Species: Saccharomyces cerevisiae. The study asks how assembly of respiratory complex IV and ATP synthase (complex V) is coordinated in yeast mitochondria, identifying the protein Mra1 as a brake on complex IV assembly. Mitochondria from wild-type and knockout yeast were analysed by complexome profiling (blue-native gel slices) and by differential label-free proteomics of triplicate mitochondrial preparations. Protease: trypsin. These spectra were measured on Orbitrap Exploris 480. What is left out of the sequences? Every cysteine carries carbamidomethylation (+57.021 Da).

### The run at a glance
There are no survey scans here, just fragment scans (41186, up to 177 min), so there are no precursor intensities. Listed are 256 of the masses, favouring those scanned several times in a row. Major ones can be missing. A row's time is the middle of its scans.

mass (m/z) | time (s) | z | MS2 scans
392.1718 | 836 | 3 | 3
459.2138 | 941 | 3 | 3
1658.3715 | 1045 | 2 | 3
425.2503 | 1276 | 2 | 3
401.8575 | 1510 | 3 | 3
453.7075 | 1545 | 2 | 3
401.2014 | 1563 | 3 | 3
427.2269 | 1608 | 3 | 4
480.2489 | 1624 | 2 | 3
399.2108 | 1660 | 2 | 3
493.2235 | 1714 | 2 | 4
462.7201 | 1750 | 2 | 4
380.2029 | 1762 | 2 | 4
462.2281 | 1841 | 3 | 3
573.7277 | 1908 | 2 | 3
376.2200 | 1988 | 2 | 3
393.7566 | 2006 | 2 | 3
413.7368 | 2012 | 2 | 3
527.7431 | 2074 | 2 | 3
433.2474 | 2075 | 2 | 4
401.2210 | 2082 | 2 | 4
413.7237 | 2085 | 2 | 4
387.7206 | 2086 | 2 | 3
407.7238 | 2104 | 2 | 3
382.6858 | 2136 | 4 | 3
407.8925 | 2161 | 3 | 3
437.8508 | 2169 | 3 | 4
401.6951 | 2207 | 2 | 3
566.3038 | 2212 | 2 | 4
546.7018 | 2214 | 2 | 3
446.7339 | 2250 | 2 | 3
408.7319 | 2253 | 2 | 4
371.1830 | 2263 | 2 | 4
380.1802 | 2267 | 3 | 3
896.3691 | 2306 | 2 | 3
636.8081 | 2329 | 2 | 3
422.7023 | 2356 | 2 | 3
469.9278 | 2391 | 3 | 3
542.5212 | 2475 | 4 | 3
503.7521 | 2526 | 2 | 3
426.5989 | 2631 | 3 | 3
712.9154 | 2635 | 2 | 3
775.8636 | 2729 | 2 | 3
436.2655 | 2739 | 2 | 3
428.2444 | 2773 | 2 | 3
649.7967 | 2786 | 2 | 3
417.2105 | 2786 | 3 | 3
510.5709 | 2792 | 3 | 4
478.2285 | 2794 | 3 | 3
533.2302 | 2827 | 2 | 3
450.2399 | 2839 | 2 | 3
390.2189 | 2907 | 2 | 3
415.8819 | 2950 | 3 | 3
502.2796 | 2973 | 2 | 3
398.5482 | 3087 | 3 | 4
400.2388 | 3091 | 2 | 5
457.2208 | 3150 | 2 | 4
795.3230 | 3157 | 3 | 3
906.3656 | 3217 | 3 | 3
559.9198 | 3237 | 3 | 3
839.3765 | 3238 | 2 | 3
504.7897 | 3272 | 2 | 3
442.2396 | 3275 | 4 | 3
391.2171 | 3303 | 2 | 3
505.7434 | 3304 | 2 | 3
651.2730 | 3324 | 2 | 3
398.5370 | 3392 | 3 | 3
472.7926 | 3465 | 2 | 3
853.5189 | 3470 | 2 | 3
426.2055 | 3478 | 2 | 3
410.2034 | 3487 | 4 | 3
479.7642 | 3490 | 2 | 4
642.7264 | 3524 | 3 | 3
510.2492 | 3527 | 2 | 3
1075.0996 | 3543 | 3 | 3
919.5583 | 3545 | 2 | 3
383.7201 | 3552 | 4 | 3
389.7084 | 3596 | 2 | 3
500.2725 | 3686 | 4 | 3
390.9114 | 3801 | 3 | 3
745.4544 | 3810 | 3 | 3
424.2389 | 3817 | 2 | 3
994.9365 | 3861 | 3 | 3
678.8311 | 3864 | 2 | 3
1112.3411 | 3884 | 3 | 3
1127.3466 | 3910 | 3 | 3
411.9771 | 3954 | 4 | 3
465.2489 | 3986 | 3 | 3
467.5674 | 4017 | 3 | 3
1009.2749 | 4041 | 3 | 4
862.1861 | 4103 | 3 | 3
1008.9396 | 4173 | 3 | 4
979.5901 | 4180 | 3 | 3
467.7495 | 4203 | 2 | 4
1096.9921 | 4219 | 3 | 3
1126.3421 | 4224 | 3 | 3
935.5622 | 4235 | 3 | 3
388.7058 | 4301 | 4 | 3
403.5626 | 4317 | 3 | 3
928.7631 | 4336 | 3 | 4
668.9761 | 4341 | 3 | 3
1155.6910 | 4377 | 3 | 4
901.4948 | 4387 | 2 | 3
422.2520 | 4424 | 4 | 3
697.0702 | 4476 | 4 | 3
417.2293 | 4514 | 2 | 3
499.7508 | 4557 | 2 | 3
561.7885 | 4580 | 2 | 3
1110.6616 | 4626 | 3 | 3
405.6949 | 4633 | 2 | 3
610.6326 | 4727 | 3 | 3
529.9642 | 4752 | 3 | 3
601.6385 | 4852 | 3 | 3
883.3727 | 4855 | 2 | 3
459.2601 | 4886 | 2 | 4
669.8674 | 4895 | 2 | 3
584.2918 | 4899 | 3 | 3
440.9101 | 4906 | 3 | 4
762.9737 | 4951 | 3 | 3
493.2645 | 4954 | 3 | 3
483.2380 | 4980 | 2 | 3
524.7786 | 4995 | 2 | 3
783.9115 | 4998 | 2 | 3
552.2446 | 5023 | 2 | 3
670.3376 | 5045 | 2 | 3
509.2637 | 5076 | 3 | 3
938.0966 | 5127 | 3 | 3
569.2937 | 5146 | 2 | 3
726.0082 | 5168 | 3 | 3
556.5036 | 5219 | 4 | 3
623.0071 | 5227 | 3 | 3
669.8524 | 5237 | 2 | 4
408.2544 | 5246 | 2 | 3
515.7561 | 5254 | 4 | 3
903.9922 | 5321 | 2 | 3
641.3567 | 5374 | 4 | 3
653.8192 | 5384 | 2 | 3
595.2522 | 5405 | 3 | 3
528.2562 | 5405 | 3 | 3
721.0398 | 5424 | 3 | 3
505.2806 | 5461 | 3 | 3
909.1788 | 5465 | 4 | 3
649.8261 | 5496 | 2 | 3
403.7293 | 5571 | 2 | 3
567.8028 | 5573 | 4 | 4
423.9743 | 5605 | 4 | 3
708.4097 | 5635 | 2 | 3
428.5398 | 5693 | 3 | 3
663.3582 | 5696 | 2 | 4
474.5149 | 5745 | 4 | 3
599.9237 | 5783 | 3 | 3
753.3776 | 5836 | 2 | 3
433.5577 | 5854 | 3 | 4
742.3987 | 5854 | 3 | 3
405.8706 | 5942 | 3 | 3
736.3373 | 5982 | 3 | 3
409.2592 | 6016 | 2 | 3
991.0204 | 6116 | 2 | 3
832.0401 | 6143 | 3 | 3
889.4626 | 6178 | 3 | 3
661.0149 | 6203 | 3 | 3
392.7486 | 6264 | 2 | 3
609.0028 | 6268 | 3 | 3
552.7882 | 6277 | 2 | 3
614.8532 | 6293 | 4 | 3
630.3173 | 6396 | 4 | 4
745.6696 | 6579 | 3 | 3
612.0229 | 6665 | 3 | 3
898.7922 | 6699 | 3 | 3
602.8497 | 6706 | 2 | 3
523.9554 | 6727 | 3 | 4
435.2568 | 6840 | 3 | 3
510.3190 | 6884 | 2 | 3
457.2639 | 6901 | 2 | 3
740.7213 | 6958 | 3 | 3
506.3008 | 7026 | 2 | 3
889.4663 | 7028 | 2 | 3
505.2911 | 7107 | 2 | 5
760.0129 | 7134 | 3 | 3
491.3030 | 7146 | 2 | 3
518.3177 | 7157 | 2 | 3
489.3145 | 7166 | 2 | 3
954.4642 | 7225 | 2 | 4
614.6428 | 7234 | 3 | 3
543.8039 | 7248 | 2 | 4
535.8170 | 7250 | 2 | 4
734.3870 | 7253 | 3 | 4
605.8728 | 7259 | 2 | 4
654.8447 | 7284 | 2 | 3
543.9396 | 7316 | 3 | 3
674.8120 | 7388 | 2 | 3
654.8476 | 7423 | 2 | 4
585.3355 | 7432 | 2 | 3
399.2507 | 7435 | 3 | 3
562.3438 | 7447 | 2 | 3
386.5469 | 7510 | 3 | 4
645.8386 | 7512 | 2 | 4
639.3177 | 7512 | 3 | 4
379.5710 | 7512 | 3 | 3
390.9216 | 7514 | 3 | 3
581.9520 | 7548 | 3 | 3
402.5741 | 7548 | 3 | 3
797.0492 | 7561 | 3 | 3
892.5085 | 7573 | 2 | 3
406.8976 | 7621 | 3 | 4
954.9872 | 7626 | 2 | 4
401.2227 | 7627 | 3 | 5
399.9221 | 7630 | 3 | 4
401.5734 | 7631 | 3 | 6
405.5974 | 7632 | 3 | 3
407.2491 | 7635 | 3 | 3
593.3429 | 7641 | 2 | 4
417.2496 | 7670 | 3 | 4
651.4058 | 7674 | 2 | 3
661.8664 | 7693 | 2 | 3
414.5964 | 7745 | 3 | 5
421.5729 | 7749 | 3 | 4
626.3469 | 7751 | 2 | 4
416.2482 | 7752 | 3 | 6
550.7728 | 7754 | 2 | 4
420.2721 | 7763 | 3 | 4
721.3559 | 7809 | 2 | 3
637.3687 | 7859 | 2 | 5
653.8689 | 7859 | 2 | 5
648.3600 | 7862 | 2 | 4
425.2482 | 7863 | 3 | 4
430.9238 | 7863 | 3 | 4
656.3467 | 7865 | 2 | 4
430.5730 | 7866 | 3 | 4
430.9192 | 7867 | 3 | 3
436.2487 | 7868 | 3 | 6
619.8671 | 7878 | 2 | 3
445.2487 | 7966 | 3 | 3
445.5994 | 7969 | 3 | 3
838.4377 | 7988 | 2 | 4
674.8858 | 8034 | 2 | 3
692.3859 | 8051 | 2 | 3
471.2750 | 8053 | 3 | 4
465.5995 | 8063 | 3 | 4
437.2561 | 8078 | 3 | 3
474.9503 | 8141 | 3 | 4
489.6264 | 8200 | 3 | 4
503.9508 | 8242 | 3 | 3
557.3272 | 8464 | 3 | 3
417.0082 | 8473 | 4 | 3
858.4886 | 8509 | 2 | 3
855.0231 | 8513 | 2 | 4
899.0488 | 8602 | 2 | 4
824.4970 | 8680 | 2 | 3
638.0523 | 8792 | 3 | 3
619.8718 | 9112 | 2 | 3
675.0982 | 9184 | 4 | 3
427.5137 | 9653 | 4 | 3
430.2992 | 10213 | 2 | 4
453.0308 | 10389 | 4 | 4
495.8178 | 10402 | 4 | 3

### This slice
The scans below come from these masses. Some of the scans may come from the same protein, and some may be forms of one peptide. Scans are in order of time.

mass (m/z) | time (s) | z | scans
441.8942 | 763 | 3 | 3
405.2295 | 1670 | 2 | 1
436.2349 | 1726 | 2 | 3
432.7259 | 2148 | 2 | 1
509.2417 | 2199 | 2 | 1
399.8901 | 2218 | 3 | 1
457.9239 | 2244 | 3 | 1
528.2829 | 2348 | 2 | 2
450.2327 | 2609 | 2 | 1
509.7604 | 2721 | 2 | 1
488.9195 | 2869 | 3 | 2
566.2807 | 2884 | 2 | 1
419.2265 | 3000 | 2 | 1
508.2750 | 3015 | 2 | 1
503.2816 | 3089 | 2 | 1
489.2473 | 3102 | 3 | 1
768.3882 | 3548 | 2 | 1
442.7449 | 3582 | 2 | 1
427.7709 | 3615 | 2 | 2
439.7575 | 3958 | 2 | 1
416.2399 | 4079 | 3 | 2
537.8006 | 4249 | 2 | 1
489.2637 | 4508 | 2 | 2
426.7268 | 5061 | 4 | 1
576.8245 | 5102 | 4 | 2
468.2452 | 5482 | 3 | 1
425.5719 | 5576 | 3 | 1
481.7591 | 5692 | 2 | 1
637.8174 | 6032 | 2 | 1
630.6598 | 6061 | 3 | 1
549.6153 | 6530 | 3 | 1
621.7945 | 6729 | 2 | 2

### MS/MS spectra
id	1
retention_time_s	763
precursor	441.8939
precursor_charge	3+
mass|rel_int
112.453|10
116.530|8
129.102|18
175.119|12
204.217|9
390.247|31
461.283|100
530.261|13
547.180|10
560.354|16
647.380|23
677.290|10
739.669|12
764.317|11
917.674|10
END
Potential peptides: {"KANESM[Oxidation]SVASKR": "firm, 99%"}
Source protein: Mitochondrial phosphate carrier protein 2 (PIC2, P40035)
Peak annotations:
- y1, 175.119
- y3, 390.247
- y4, 461.283
- b5, 530.261
- y5, 560.354
- y6, 647.380
- b6, 677.290
- b7, 764.317

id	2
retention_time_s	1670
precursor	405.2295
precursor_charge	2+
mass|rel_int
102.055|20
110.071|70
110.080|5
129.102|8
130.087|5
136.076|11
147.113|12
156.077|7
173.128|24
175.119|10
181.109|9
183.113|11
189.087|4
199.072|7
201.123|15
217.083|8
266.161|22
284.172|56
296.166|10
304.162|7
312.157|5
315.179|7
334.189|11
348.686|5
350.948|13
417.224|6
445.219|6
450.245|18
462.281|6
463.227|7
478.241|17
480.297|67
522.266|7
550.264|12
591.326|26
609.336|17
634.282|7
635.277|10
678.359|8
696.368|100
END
Potential peptides: {"LSEPVHK": "firm, 99%"}
Source protein: Non-selective voltage-gated ion channel 1 (POR1, P04840)
Peak annotations:
- imm E, 102.055
- imm H, 110.071
- y1-H2O, 129.102
- y1-NH3, 130.087
- y1, 147.113
- a2, 173.128
- b2-H2O, 183.113
- internal SE-CO, 189.087
- internal SE-H2O, 199.072
- b2, 201.123
- internal SE, 217.083
- y2-H2O, 266.161
- y2, 284.172
- y5-H2O^2, 296.166
- b3-H2O, 312.157
- internal PVH, 334.189
- y6^2, 348.686
- y4-H2O, 462.281
- internal EPVH, 463.227
- y4, 480.297
- y5-H2O, 591.326
- y5, 609.336
- y6-H2O, 678.359
- y6, 696.368

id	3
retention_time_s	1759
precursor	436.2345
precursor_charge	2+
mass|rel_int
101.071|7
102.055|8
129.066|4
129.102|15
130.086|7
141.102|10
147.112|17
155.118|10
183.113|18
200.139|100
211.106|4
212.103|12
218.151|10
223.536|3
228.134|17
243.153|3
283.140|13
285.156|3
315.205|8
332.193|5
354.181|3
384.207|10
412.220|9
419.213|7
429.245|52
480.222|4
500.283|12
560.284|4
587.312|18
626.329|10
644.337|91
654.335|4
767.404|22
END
Potential peptides: {"NIGSAPNAK": "firm, 99%"}
Source protein: ATP synthase subunit f, mitochondrial (ATP17, Q06405)
Peak annotations:
- y1-H2O, 129.102
- y1-NH3, 130.086
- y1, 147.112
- a2, 200.139
- b2-NH3, 211.106
- internal PN, 212.103
- y2, 218.151
- b2, 228.134
- internal APN, 283.140
- b3, 285.156
- y3, 332.193
- b4-H2O, 354.181
- y4-NH3, 412.220
- y4, 429.245
- y5, 500.283
- y6, 587.312
- y7-H2O, 626.329
- y7, 644.337

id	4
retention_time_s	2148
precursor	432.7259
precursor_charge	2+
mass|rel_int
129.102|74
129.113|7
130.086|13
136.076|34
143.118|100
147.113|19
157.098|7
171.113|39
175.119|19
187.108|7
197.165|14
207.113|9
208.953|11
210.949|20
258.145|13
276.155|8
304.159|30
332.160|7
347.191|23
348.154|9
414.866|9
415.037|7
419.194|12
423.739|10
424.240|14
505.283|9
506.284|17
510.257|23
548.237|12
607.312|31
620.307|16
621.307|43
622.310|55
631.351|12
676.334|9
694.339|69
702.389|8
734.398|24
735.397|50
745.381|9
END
Potential peptides: no confident match

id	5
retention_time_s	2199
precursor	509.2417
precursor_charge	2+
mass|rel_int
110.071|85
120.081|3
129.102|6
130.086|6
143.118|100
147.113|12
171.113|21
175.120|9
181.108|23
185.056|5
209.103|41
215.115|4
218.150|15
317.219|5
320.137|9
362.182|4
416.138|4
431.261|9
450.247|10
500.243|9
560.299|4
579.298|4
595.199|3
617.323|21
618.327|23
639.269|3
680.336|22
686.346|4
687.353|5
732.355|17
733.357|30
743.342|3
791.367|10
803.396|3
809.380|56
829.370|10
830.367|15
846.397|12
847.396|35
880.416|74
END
Potential peptides: {"HAETEAFGR": "firm, 99%"}
Source protein: Mannan polymerase II complex ANP1 subunit (ANP1, P32629)
Peak annotations:
- imm H, 110.071
- imm F, 120.081
- y1, 175.120
- a2, 181.108
- b2, 209.103
- y2-NH3, 215.115
- b6^2, 320.137
- y3-NH3, 362.182
- y4, 450.247
- b6, 639.269
- y6, 680.336
- y7-H2O, 791.367
- y7, 809.380
- y8, 880.416

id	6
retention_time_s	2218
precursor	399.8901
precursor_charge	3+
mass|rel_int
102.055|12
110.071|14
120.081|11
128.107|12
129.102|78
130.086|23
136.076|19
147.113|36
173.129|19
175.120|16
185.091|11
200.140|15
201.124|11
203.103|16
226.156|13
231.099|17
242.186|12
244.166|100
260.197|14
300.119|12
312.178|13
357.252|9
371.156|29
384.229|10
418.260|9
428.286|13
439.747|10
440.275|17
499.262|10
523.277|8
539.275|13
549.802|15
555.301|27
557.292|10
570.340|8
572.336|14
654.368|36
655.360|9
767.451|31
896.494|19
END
Potential peptides: {"VTTELVDKHR": "firm, 99%"}
Source protein: rRNA methyltransferase 1, mitochondrial (MRM1, P25270)
Peak annotations:
- imm E, 102.055
- imm H, 110.071
- a2, 173.129
- y1, 175.120
- b2, 201.124
- y2, 312.178
- y6^2, 384.229
- y7-H2O^2, 439.747
- y3, 440.275
- y9^2, 549.802
- y4, 555.301
- y5, 654.368
- y6, 767.451
- y7, 896.494

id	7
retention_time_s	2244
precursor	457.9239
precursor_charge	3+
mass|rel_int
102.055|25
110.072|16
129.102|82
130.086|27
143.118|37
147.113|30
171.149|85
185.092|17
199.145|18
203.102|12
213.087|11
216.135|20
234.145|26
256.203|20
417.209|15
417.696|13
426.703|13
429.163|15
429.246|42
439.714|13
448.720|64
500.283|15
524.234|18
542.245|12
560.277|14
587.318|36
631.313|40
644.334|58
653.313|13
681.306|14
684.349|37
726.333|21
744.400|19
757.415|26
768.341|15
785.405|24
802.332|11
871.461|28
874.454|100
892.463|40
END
Relative to scan 3, the neutral mass is about 500.30 Da heavier. Recurring here: that scan's y1, y4, y5, y6 and y7.
Potential peptides: {"VVSSKNIGSAPNAK": "firm, 99%"}
Source protein: ATP synthase subunit f, mitochondrial (ATP17, Q06405)
Peak annotations:
- y1-H2O, 129.102
- y1-NH3, 130.086
- y1, 147.113
- a2, 171.149
- b2, 199.145
- internal SSKN, 417.209
- y4, 429.246
- y5, 500.283
- y6, 587.318
- y7, 644.334
- y8, 757.415
- y9, 871.461

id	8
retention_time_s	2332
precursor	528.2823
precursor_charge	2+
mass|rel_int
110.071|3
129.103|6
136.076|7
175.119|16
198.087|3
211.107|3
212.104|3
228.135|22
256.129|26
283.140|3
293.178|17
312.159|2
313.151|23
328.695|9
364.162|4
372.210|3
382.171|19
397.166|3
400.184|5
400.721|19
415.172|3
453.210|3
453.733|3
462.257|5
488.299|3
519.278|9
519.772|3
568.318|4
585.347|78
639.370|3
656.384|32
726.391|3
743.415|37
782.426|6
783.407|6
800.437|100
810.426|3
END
Potential peptides: {"[Formyl]-NIGSAPNAKR": "good, 90%"}
Source protein: ATP synthase subunit f, mitochondrial (ATP17, Q06405)
Peak annotations:
- y1, 175.119
- internal PN, 212.104
- a2, 228.135
- b2, 256.129
- internal APN, 283.140
- y5^2, 293.178
- b3, 313.151
- y6^2, 328.695
- y7^2, 372.210
- b4-H2O, 382.171
- b4, 400.184
- y8^2, 400.721
- b5-H2O, 453.210
- y4, 488.299
- precursor-H2O^2, 519.278
- precursor-NH3^2, 519.772
- y5-NH3, 568.318
- y5, 585.347
- y6, 656.384
- y7-NH3, 726.391
- y7, 743.415
- y8-H2O, 782.426
- y8-NH3, 783.407
- y8, 800.437

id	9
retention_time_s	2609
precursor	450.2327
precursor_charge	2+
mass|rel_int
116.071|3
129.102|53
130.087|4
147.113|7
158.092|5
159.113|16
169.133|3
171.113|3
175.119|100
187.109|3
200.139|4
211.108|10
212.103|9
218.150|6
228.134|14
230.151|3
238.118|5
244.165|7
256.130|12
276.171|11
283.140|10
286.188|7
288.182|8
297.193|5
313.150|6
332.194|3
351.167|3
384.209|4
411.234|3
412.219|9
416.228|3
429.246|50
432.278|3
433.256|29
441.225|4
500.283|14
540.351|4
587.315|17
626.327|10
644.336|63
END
Compared with scan 3, this peptide measures about 28.00 Da heavier. Shared peaks include that scan's y1, y2, y3, y4, y5, y6 and y7. Moved by the same mass: scan 3's b2 to 256.130, b3 to 313.150.
Potential peptides: {"[Formyl]-NIGSAPNAK": "good, 90%"}
Source protein: ATP synthase subunit f, mitochondrial (ATP17, Q06405)
Peak annotations:
- y1-H2O, 129.102
- y1-NH3, 130.087
- y1, 147.113
- internal IG, 171.113
- y2-H2O, 200.139
- internal PN, 212.103
- y2, 218.150
- a2, 228.134
- b2-H2O, 238.118
- b2, 256.130
- internal APN, 283.140
- b3, 313.150
- y3, 332.194
- y4-H2O, 411.234
- y4-NH3, 412.219
- y4, 429.246
- precursor-H2O^2, 441.225
- y5, 500.283
- y6, 587.315
- y7-H2O, 626.327
- y7, 644.336

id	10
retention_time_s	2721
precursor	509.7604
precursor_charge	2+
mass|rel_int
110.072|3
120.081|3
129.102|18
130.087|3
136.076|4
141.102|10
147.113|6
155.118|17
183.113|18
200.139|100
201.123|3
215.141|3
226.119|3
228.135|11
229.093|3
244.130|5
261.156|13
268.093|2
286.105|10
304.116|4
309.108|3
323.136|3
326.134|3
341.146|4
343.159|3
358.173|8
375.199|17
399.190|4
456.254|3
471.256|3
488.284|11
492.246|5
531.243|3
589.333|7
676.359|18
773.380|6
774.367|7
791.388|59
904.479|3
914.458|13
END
Potential peptides: {"NIDSTLNNK": "firm, 99%"}
Source protein: Mannan polymerase II complex ANP1 subunit (ANP1, P32629)
Peak annotations:
- y1-H2O, 129.102
- y1-NH3, 130.087
- y1, 147.113
- a2, 200.139
- internal TL, 215.141
- b2, 228.135
- internal NN, 229.093
- y2-NH3, 244.130
- y2, 261.156
- internal DST-H2O, 286.105
- internal DST, 304.116
- b3-NH3, 326.134
- b3, 343.159
- y3-NH3, 358.173
- y3, 375.199
- y4-NH3, 471.256
- y4, 488.284
- b5, 531.243
- y5, 589.333
- y6, 676.359
- y7-H2O, 773.380
- y7-NH3, 774.367
- y7, 791.388
- y8, 904.479

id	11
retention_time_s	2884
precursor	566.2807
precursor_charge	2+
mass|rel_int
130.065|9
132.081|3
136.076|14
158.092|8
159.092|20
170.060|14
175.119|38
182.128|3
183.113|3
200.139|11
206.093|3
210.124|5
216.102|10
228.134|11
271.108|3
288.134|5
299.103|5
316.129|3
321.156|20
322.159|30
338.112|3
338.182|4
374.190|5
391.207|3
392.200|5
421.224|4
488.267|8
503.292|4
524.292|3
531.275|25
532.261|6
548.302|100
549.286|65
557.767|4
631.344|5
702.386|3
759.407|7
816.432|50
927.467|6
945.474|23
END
Potential peptides: {"WEGGAQTVQR": "firm, 99%"}
Source protein: Large ribosomal subunit protein uL2m (RML2, P32611)
Peak annotations:
- y1-NH3, 158.092
- imm W, 159.092
- y1, 175.119
- a2, 288.134
- b2, 316.129
- y4, 503.292
- precursor-NH3^2, 557.767
- y5, 631.344
- y6, 702.386
- y7, 759.407
- y8, 816.432
- y9-H2O, 927.467
- y9, 945.474

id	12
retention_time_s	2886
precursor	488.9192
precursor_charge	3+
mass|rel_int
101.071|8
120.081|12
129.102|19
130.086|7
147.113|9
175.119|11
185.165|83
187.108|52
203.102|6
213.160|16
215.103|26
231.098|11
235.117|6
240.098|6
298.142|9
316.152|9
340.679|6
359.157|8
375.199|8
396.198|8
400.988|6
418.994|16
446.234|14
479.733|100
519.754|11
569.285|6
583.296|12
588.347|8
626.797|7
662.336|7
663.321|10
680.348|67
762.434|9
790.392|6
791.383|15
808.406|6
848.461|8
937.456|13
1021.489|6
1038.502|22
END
Potential peptides: {"LVDVTEQPHANNK": "firm, 99%"}
Source protein: Small ribosomal subunit protein mS23 (RSM25, P40496)
Peak annotations:
- imm Q, 101.071
- y1-H2O, 129.102
- y1-NH3, 130.086
- y1, 147.113
- a2, 185.165
- internal VD-CO, 187.108
- internal TE-CO, 203.102
- b2, 213.160
- internal VD, 215.103
- internal TE, 231.098
- internal PH, 235.117
- internal DVT-H2O, 298.142
- internal DVT, 316.152
- y6^2, 340.679
- internal TEQ, 359.157
- y3, 375.199
- y7-NH3^2, 396.198
- y4, 446.234
- y9^2, 519.754
- y10^2, 569.285
- y5, 583.296
- y11^2, 626.797
- y6-NH3, 663.321
- y6, 680.348
- y7-NH3, 791.383
- y7, 808.406
- y8, 937.456
- y9-NH3, 1021.489
- y9, 1038.502

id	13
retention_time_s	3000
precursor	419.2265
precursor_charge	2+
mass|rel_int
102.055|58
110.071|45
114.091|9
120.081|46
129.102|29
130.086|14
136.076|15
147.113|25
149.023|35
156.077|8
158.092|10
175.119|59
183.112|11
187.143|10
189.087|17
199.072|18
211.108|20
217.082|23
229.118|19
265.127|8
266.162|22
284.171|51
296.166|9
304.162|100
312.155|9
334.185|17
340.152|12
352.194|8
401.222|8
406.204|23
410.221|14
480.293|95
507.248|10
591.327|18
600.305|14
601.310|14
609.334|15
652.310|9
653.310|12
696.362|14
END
Compared with scan 2, this peptide measures about 27.99 Da heavier. The peaks in common include scan 2's y1, y2, y4, y5 and y6. Moved by the same mass: that scan's b2 to 229.118.
Potential peptides: {"[Formyl]-LSEPVHK": "good, 85%"}
Source protein: Non-selective voltage-gated ion channel 1 (POR1, P04840)
Peak annotations:
- imm E, 102.055
- imm H, 110.071
- a1, 114.091
- y1-H2O, 129.102
- y1-NH3, 130.086
- y1, 147.113
- b2-H2O, 211.108
- b2, 229.118
- y2-H2O, 266.162
- y2, 284.171
- y5-H2O^2, 296.166
- internal PVH, 334.185
- b3-H2O, 340.152
- precursor-H2O^2, 410.221
- y4, 480.293
- y5-H2O, 591.327
- y5, 609.334
- y6, 696.362

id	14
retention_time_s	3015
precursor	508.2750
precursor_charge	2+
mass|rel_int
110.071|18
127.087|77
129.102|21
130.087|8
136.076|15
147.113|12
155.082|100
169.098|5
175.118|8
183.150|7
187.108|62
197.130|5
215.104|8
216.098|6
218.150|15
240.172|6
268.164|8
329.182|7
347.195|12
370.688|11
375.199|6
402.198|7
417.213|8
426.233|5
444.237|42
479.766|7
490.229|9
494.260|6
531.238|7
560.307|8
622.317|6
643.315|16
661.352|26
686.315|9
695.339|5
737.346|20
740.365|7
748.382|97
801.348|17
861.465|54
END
Potential peptides: {"GPLSTNVEAK": "firm, 99%"}
Source protein: Non-selective voltage-gated ion channel 1 (POR1, P04840)
Peak annotations:
- a2, 127.087
- y1-H2O, 129.102
- y1-NH3, 130.087
- y1, 147.113
- b2, 155.082
- internal TN, 216.098
- y2, 218.150
- a3, 240.172
- b3, 268.164
- y3-H2O, 329.182
- y3, 347.195
- internal STNV, 402.198
- y9^2, 479.766
- y5, 560.307
- y6, 661.352
- y7, 748.382
- y8, 861.465

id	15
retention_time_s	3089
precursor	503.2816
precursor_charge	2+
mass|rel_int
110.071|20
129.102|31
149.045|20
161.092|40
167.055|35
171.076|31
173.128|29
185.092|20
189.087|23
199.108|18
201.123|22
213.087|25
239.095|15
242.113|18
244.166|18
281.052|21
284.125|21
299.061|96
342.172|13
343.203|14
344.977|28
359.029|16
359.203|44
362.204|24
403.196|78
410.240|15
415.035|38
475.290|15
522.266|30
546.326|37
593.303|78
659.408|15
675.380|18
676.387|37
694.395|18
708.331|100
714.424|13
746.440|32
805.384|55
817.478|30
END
Potential peptides: {"TSASIALTNK": "firm, 99%"}
Source protein: Magnesium transporter MRS2, mitochondrial (MRS2, Q01926)
Peak annotations:
- y1-H2O, 129.102
- a2, 161.092
- b2-H2O, 171.076
- b2, 189.087
- b3-H2O, 242.113
- y3, 362.204
- y4, 475.290
- y5, 546.326
- y6, 659.408
- y7, 746.440
- y8, 817.478

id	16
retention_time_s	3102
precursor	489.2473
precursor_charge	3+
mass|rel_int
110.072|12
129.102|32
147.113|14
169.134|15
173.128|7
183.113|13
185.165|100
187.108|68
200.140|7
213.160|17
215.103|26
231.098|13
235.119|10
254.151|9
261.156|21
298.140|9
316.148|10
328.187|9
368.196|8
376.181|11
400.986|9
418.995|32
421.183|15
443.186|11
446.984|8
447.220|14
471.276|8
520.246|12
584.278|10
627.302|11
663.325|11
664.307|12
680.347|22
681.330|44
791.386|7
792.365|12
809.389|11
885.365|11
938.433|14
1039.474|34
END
Against scan 12, the neutral mass is about 0.98 Da heavier. Recurring here: that scan's b2 and y1. Shifted by that mass: scan 12's y3 to 376.181, y4 to 447.220, y5 to 584.278, y6 to 681.330, y7 to 809.389.
Potential peptides: {"LVDVTEQPHAN[Deamidated]NK": "good, 95%"}
Source protein: Small ribosomal subunit protein mS23 (RSM25, P40496)
Peak annotations:
- imm H, 110.072
- y1-H2O, 129.102
- y1, 147.113
- a2, 185.165
- internal VD-CO, 187.108
- b2, 213.160
- internal VD, 215.103
- internal TE, 231.098
- internal PH, 235.119
- y2, 261.156
- internal DVT-H2O, 298.140
- internal DVT, 316.148
- b3, 328.187
- y3, 376.181
- internal PHAN[Deamidated], 421.183
- y4, 447.220
- y9^2, 520.246
- y5, 584.278
- y6-NH3, 664.307
- y6, 681.330
- y7-NH3, 792.365
- y7, 809.389
- y8, 938.433
- y9, 1039.474

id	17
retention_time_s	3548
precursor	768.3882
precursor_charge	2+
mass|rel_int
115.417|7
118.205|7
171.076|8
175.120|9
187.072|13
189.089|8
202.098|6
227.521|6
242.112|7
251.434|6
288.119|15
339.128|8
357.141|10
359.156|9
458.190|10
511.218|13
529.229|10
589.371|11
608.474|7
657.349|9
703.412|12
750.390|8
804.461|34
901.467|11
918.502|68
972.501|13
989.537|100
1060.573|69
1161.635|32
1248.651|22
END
Potential peptides: {"ADTSTAANTNSTILR": "firm, 99%"}
Source protein: Magnesium transporter MRS2, mitochondrial (MRS2, Q01926)
Peak annotations:
- internal TS-H2O, 171.076
- y1, 175.120
- b2, 187.072
- internal TS, 189.089
- b3, 288.119
- b4-H2O, 357.141
- b5-H2O, 458.190
- b6-H2O, 529.229
- y5, 589.371
- y6, 703.412
- y7, 804.461
- y8-NH3, 901.467
- y8, 918.502
- y9-NH3, 972.501
- y9, 989.537
- y10, 1060.573
- y11, 1161.635
- y12, 1248.651

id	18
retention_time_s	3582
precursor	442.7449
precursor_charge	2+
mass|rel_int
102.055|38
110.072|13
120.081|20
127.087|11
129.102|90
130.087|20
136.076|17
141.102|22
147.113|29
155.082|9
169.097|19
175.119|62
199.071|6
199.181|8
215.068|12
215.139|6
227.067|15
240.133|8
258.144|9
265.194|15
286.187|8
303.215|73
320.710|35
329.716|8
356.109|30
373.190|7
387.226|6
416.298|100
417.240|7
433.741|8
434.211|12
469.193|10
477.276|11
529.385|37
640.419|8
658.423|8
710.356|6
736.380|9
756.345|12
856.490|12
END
Potential peptides: {"[Gln->pyro-Glu]-QDELIKR": "firm, 99%"}
Source protein: Large ribosomal subunit protein uL2m (RML2, P32611)
Peak annotations:
- imm E, 102.055
- y1, 175.119
- a2, 199.071
- b2, 227.067
- y4^2, 265.194
- y2-NH3, 286.187
- y2, 303.215
- y5-H2O^2, 320.710
- y5^2, 329.716
- b3, 356.109
- y6^2, 387.226
- y3, 416.298
- precursor-H2O^2, 433.741
- b4, 469.193
- y4, 529.385
- y5-H2O, 640.419
- y5, 658.423

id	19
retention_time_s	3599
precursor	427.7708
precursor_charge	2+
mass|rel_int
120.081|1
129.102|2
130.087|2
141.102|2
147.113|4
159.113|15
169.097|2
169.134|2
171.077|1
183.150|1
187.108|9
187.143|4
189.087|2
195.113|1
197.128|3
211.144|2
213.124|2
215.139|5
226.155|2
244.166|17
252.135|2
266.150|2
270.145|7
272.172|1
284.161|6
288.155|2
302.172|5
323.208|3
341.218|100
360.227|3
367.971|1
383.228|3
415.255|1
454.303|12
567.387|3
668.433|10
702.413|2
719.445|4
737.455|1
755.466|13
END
Potential peptides: {"VSTLIPPK": "firm, 99%"}
Source protein: ATP synthase subunit f, mitochondrial (ATP17, Q06405)
Peak annotations:
- y1-H2O, 129.102
- y1-NH3, 130.087
- y1, 147.113
- a2, 159.113
- b2-H2O, 169.097
- internal ST-H2O, 171.077
- internal IP-CO, 183.150
- b2, 187.108
- internal TL-CO, 187.143
- internal ST, 189.087
- internal PP, 195.113
- internal TL-H2O, 197.128
- internal IP, 211.144
- internal TL, 215.139
- y2-H2O, 226.155
- y2, 244.166
- b3-H2O, 270.145
- internal STL-H2O, 284.161
- b3, 288.155
- internal STL, 302.172
- y3-H2O, 323.208
- y3, 341.218
- b4-H2O, 383.228
- internal STLI, 415.255
- y4, 454.303
- y5, 567.387
- y6, 668.433
- y7-H2O, 737.455
- y7, 755.466

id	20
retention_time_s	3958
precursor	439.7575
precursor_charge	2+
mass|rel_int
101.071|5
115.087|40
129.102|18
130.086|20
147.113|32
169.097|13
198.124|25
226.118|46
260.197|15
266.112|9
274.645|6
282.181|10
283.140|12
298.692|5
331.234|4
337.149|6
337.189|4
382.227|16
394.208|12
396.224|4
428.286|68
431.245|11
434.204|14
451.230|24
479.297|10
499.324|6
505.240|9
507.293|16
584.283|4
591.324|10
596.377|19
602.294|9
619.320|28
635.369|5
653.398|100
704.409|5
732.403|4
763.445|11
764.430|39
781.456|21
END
Potential peptides: {"PQGPAPAIK": "firm, 99%"}
Source protein: ATP synthase subunit f, mitochondrial (ATP17, Q06405)
Peak annotations:
- imm Q, 101.071
- y1-H2O, 129.102
- y1-NH3, 130.086
- y1, 147.113
- internal PA, 169.097
- a2, 198.124
- b2, 226.118
- y2, 260.197
- b3-NH3, 266.112
- internal PAI, 282.181
- b3, 283.140
- y6^2, 298.692
- y3, 331.234
- internal PAPA, 337.189
- y4, 428.286
- precursor-NH3^2, 431.245
- b5-NH3, 434.204
- b5, 451.230
- y5, 499.324
- a7, 591.324
- y6, 596.377
- b7-NH3, 602.294
- b7, 619.320
- y7, 653.398
- a8, 704.409
- b8, 732.403
- y8-NH3, 764.430
- y8, 781.456

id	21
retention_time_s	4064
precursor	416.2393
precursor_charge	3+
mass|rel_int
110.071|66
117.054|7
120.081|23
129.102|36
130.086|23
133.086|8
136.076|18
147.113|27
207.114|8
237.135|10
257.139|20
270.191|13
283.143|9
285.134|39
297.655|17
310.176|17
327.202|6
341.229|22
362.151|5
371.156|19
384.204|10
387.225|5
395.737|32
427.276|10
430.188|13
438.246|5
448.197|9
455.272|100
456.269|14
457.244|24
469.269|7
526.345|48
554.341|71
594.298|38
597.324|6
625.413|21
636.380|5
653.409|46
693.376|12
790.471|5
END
Potential peptides: {"RIANVVHFYK": "firm, 99%"}
Source protein: ATP synthase subunit f, mitochondrial (ATP17, Q06405)
Peak annotations:
- imm H, 110.071
- imm F, 120.081
- y1-H2O, 129.102
- y1-NH3, 130.086
- imm Y, 136.076
- y1, 147.113
- internal VH, 237.135
- internal HF-CO, 257.139
- b2, 270.191
- internal HF, 285.134
- y4^2, 297.655
- y2, 310.176
- b3, 341.229
- internal VHF, 384.204
- b7-NH3^2, 387.225
- b7^2, 395.737
- a4, 427.276
- b4-NH3, 438.246
- internal HFY, 448.197
- b4, 455.272
- y3, 457.244
- b8^2, 469.269
- a5, 526.345
- b5, 554.341
- y4, 594.298
- a6, 625.413
- b6-NH3, 636.380
- b6, 653.409
- y5, 693.376
- b7, 790.471

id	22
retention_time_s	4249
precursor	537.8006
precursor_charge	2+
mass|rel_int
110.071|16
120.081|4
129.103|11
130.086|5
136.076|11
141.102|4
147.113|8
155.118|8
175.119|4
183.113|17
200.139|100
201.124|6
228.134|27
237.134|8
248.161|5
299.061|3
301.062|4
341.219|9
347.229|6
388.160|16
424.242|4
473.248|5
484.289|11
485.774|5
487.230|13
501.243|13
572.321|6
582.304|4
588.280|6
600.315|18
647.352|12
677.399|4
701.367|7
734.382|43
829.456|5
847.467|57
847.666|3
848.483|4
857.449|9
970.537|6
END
Potential peptides: {"NLLSYHVTK": "firm, 99%"}
Source protein: Large ribosomal subunit protein mL44 (MRPL3, P36516)
Peak annotations:
- imm H, 110.071
- y1-H2O, 129.103
- y1-NH3, 130.086
- imm Y, 136.076
- y1, 147.113
- internal LS-H2O, 183.113
- a2, 200.139
- internal LS, 201.124
- b2, 228.134
- internal HV, 237.134
- y2, 248.161
- b3, 341.219
- y3, 347.229
- internal SYH, 388.160
- y7^2, 424.242
- y4, 484.289
- internal SYHV, 487.230
- internal LSYH, 501.243
- y5, 647.352
- y6, 734.382
- y7-H2O, 829.456
- y7, 847.467

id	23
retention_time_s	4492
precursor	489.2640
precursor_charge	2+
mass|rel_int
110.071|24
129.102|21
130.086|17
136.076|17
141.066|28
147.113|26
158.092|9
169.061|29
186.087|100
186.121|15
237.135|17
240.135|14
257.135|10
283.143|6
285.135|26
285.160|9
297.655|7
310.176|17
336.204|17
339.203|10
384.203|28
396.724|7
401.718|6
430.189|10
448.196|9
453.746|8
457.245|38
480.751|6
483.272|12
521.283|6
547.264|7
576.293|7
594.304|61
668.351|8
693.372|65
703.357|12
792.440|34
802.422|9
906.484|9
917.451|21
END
Against scan 21, this peptide measures about 269.18 Da lighter. Recurring here: scan 21's y1, y2, y3, y4, y4^2 and y5. Moved by the same mass: that scan's b4 to 186.087 (b2 here), b7 to 521.283 (b5 here).
Potential peptides: {"ANVVHFYK": "firm, 99%"}
Source protein: ATP synthase subunit f, mitochondrial (ATP17, Q06405)
Peak annotations:
- imm H, 110.071
- y1-H2O, 129.102
- y1-NH3, 130.086
- imm Y, 136.076
- y1, 147.113
- a2, 158.092
- b2-NH3, 169.061
- b2, 186.087
- internal VH, 237.135
- internal HF, 285.135
- y4^2, 297.655
- y2, 310.176
- internal VVH, 336.204
- internal VHF, 384.203
- y6^2, 396.724
- internal HFY, 448.196
- y7^2, 453.746
- y3, 457.245
- precursor-NH3^2, 480.751
- internal VVHF, 483.272
- b5, 521.283
- internal VHFY, 547.264
- y4-H2O, 576.293
- y4, 594.304
- b6, 668.351
- y5, 693.372
- y6, 792.440
- y7, 906.484

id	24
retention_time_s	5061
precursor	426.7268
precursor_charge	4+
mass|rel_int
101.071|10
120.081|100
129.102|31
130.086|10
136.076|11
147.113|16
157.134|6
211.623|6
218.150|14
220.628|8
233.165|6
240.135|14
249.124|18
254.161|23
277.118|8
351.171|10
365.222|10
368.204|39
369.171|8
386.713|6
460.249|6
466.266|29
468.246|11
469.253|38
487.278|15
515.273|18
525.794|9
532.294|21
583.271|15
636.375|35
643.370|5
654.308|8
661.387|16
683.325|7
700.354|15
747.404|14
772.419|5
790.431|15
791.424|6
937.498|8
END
Potential peptides: {"EKKEANLFPEQQNK picked at isotope +1": "tentative, 45%"}
Source protein: Large ribosomal subunit protein eL6A (RPL6A, Q02326), if the peptide is right
Peak annotations:
- imm Q, 101.071
- imm F, 120.081
- y1-H2O, 129.102
- y1-NH3, 130.086
- y1, 147.113
- b2-H2O, 240.135
- b4, 515.273
- b6-NH3, 683.325
- b6, 700.354

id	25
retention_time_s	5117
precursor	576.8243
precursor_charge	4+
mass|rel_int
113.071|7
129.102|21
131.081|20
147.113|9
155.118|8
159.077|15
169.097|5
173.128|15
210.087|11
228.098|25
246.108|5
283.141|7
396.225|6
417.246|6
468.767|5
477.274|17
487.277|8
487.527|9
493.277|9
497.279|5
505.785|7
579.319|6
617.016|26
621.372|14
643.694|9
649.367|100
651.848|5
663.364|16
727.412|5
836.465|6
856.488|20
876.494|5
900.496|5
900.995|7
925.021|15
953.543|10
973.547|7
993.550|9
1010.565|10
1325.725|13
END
Potential peptides: none found

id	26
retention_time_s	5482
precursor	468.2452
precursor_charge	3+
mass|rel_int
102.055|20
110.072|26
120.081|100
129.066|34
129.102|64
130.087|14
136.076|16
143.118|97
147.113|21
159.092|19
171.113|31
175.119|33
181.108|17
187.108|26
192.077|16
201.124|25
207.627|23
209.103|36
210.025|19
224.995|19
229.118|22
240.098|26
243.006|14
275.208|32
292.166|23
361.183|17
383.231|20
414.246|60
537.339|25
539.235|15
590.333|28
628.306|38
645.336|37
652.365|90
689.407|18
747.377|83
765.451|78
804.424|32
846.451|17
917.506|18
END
Potential peptides: {"EQEVLDVWEKK": "firm, 99%"}
Source protein: Small ribosomal subunit protein mS23 (RSM25, P40496)
Peak annotations:
- a1, 102.055
- y1-H2O, 129.102
- y1-NH3, 130.087
- y1, 147.113
- imm W, 159.092
- b2-H2O, 240.098
- y2, 275.208
- y4, 590.333
- y5, 689.407
- y6, 804.424
- y7, 917.506

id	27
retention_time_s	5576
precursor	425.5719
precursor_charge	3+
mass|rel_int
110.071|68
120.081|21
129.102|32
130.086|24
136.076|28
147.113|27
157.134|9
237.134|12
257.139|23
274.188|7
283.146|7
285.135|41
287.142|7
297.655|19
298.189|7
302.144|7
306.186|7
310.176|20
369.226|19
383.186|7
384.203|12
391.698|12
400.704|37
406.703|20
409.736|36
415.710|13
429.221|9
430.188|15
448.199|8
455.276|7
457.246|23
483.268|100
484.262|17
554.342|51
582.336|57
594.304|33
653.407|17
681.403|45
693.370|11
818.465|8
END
Relative to scan 21, the neutral mass is about 28.00 Da heavier. Shared peaks include scan 21's y1, y2, y3, y4, y4^2 and y5. Shifted by that mass: that scan's b2 to 298.189, b3 to 369.226, b4 to 483.268, b5 to 582.336, b6 to 681.403.
Potential peptides: {"[Formyl]-RIANVVHFYK": "fair, 80%"}
Source protein: ATP synthase subunit f, mitochondrial (ATP17, Q06405), if the peptide is right
Peak annotations:
- imm H, 110.071
- imm F, 120.081
- y1-H2O, 129.102
- y1-NH3, 130.086
- imm Y, 136.076
- y1, 147.113
- internal VH, 237.134
- internal HF-CO, 257.139
- internal HF, 285.135
- y4^2, 297.655
- b2, 298.189
- y2, 310.176
- b3, 369.226
- internal VHF, 384.203
- b7^2, 409.736
- internal HFY, 448.199
- a4, 455.276
- y3, 457.246
- b4, 483.268
- a5, 554.342
- b5, 582.336
- y4, 594.304
- a6, 653.407
- b6, 681.403
- y5, 693.370
- b7, 818.465

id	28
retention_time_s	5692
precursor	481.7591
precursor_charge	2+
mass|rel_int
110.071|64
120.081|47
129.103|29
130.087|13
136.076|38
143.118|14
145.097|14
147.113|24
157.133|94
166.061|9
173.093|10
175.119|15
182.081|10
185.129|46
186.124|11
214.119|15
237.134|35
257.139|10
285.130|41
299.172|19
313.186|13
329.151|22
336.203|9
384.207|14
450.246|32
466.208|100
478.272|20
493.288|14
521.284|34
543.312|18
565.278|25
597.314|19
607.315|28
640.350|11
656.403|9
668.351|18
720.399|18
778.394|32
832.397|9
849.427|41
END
Potential peptides: {"IANVVHFY": "firm, 99%"}
Source protein: ATP synthase subunit f, mitochondrial (ATP17, Q06405)
Peak annotations:
- imm H, 110.071
- imm F, 120.081
- imm Y, 136.076
- a2, 157.133
- y1, 182.081
- b2, 185.129
- internal NV-CO, 186.124
- internal NV, 214.119
- internal VH, 237.134
- b3, 299.172
- internal NVV, 313.186
- y2, 329.151
- internal VVH, 336.203
- internal VHF, 384.207
- internal NVVH, 450.246
- y3, 466.208
- y4, 565.278
- y6, 778.394
- y7-NH3, 832.397
- y7, 849.427

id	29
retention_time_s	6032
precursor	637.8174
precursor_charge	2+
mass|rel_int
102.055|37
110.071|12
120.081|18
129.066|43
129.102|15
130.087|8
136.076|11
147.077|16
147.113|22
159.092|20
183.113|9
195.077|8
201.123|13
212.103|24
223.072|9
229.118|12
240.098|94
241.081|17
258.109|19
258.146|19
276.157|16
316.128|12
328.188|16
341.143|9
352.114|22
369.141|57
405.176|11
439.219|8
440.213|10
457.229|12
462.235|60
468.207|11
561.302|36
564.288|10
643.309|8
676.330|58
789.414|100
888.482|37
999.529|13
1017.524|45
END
Relative to scan 26, the neutral mass is about 128.09 Da lighter. Shared peaks include scan 26's y1. Moved by the same mass: that scan's y4 to 462.235 (y3 here), y5 to 561.302 (y4 here), y6 to 676.330 (y5 here), y7 to 789.414 (y6 here).
Potential peptides: {"EQEVLDVWEK": "firm, 99%"}
Source protein: Small ribosomal subunit protein mS23 (RSM25, P40496)
Peak annotations:
- a1, 102.055
- y1-H2O, 129.102
- y1-NH3, 130.087
- y1, 147.113
- imm W, 159.092
- internal EV-CO, 201.123
- internal EV, 229.118
- b2-H2O, 240.098
- b2-NH3, 241.081
- b2, 258.109
- y2-H2O, 258.146
- y2, 276.157
- internal WE, 316.128
- internal VLD, 328.188
- b3-H2O, 369.141
- internal EVLD, 457.229
- y3, 462.235
- b4-H2O, 468.207
- y4, 561.302
- y9-H2O^2, 564.288
- y5, 676.330
- y6, 789.414
- y7, 888.482
- y8, 1017.524

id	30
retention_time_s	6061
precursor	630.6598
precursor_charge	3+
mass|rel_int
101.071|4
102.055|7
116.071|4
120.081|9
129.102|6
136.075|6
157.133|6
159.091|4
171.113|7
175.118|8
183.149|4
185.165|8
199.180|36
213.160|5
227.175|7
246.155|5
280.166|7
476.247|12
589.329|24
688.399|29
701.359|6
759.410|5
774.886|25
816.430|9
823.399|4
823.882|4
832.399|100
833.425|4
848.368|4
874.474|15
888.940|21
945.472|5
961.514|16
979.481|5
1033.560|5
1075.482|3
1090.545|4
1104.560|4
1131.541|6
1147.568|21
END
Against scan 11, the neutral mass is about 758.41 Da heavier. Shared peaks include scan 11's y1, y8 and y9.
Potential peptides: {"LIDFNRWEGGAQTVQR": "firm, 99%"}
Source protein: Large ribosomal subunit protein uL2m (RML2, P32611)
Peak annotations:
- imm Q, 101.071
- imm E, 102.055
- imm F, 120.081
- imm W, 159.091
- y1, 175.118
- a2, 199.180
- b2, 227.175
- b6, 759.410
- y13^2, 774.886
- y8, 816.430
- y14-H2O^2, 823.399
- y14-NH3^2, 823.882
- y14^2, 832.399
- y15^2, 888.940
- y9, 945.472

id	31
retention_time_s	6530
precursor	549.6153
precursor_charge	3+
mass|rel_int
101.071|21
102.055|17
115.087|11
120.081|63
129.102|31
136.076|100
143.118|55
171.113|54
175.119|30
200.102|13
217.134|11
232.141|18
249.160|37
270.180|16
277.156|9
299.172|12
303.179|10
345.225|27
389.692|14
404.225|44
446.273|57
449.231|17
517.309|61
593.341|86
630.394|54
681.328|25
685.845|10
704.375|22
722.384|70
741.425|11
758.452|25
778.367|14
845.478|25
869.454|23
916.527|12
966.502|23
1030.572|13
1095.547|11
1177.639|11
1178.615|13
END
Potential peptides: {"YLKM[Oxidation]EPFEFTLGR": "firm, 99%"}
Source protein: Large ribosomal subunit protein mL44 (MRPL3, P36516)
Peak annotations:
- imm E, 102.055
- imm F, 120.081
- imm Y, 136.076
- internal LG-CO, 143.118
- internal LG, 171.113
- y1, 175.119
- y2, 232.141
- a2, 249.160
- b2, 277.156
- y3, 345.225
- b6^2, 389.692
- y4, 446.273
- y5, 593.341
- b5, 681.328
- y11^2, 685.845
- y6-H2O, 704.375
- y6, 722.384
- y7, 869.454
- y8, 966.502
- y9, 1095.547

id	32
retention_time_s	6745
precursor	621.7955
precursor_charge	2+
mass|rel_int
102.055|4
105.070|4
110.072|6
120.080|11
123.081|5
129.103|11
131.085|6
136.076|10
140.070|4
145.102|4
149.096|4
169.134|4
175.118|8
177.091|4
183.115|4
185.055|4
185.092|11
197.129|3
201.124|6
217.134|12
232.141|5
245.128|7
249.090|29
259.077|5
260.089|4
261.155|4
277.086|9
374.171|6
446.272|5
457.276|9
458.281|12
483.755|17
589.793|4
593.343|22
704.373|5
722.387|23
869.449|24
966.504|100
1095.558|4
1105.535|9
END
Against scan 31, the neutral mass is about 404.25 Da lighter. Shared peaks include scan 31's y1, y2, y4, y5, y6, y7, y8 and y9. Shifted by that mass: that scan's b5 to 277.086 (b2 here).
Potential peptides: {"M[Oxidation]EPFEFTLGR": "firm, 99%"}
Source protein: Large ribosomal subunit protein mL44 (MRPL3, P36516)
Peak annotations:
- imm E, 102.055
- imm F, 120.080
- y1, 175.118
- internal PF-CO, 217.134
- y2, 232.141
- internal PF, 245.128
- a2, 249.090
- b2-H2O, 259.077
- b2, 277.086
- internal EPF, 374.171
- y4, 446.272
- y8^2, 483.755
- precursor-CH4SO^2, 589.793
- y5, 593.343
- y6-H2O, 704.373
- y6, 722.387
- y7, 869.449
- y8, 966.504
- y9, 1095.558

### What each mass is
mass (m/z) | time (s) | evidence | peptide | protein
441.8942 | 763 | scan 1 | KANESM[Oxidation]SVASKR | PIC2
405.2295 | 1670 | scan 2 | LSEPVHK | POR1
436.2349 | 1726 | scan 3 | NIGSAPNAK | ATP17
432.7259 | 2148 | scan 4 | unknown | -
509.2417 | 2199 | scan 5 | HAETEAFGR | ANP1
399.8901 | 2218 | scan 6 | VTTELVDKHR | MRM1
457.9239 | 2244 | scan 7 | VVSSKNIGSAPNAK | ATP17
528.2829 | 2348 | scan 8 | [Formyl]-NIGSAPNAKR | ATP17
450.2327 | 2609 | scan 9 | [Formyl]-NIGSAPNAK | ATP17
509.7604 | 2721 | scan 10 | NIDSTLNNK | ANP1
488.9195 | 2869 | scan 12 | LVDVTEQPHANNK | RSM25
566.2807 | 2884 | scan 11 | WEGGAQTVQR | RML2
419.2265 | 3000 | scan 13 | [Formyl]-LSEPVHK | POR1
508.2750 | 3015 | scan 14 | GPLSTNVEAK | POR1
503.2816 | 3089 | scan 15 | TSASIALTNK | MRS2
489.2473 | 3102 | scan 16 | LVDVTEQPHAN[Deamidated]NK | RSM25
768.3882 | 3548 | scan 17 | ADTSTAANTNSTILR | MRS2
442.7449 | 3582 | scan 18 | [Gln->pyro-Glu]-QDELIKR | RML2
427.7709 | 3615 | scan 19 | VSTLIPPK | ATP17
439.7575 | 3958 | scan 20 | PQGPAPAIK | ATP17
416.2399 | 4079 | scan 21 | RIANVVHFYK | ATP17
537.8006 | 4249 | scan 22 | NLLSYHVTK | MRPL3
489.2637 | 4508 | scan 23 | ANVVHFYK | ATP17
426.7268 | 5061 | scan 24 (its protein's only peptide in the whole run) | EKKEANLFPEQQNK picked at isotope +1 (only a guess) | RPL6A, if the peptide is right (rests on one peptide)
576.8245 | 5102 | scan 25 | unknown | -
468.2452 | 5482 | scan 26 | EQEVLDVWEKK | RSM25
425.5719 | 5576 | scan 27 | [Formyl]-RIANVVHFYK (uncertain) | ATP17, if the peptide is right
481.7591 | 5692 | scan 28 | IANVVHFY | ATP17
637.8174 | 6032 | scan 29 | EQEVLDVWEK | RSM25
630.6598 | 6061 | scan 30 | LIDFNRWEGGAQTVQR | RML2
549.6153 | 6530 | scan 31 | YLKM[Oxidation]EPFEFTLGR | MRPL3
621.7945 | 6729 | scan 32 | M[Oxidation]EPFEFTLGR | MRPL3

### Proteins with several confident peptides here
- Scans 2, 13 and 14: 2 peptides of Non-selective voltage-gated ion channel 1 (POR1, P04840). These scans cover residues 52-61 and 268-274 of its 283 residues.
- Scans 3, 7, 8, 9, 19, 20, 21, 23 and 28: 8 peptides of ATP synthase subunit f, mitochondrial (ATP17, Q06405). These scans cover residues 7-38 and 41-49 of its 101 residues. Scan 27 may belong here too.
- Scans 5 and 10: 2 peptides of Mannan polymerase II complex ANP1 subunit (ANP1, P32629). These scans cover residues 327-335 and 411-419 of its 500 residues.
- Scans 11, 18 and 30: 3 peptides of Large ribosomal subunit protein uL2m (RML2, P32611). These scans cover residues 76-82 and 154-169 of its 393 residues.
- Scans 12, 16, 26 and 29: 3 peptides of Small ribosomal subunit protein mS23 (RSM25, P40496). These scans cover residues 60-72 and 213-223 of its 264 residues.
- Scans 15 and 17: 2 peptides of Magnesium transporter MRS2, mitochondrial (MRS2, Q01926). These scans cover residues 33-47 and 391-400 of its 470 residues.
- Scans 22, 31 and 32: 3 peptides of Large ribosomal subunit protein mL44 (MRPL3, P36516). These scans cover residues 161-169 and 216-228 of its 390 residues.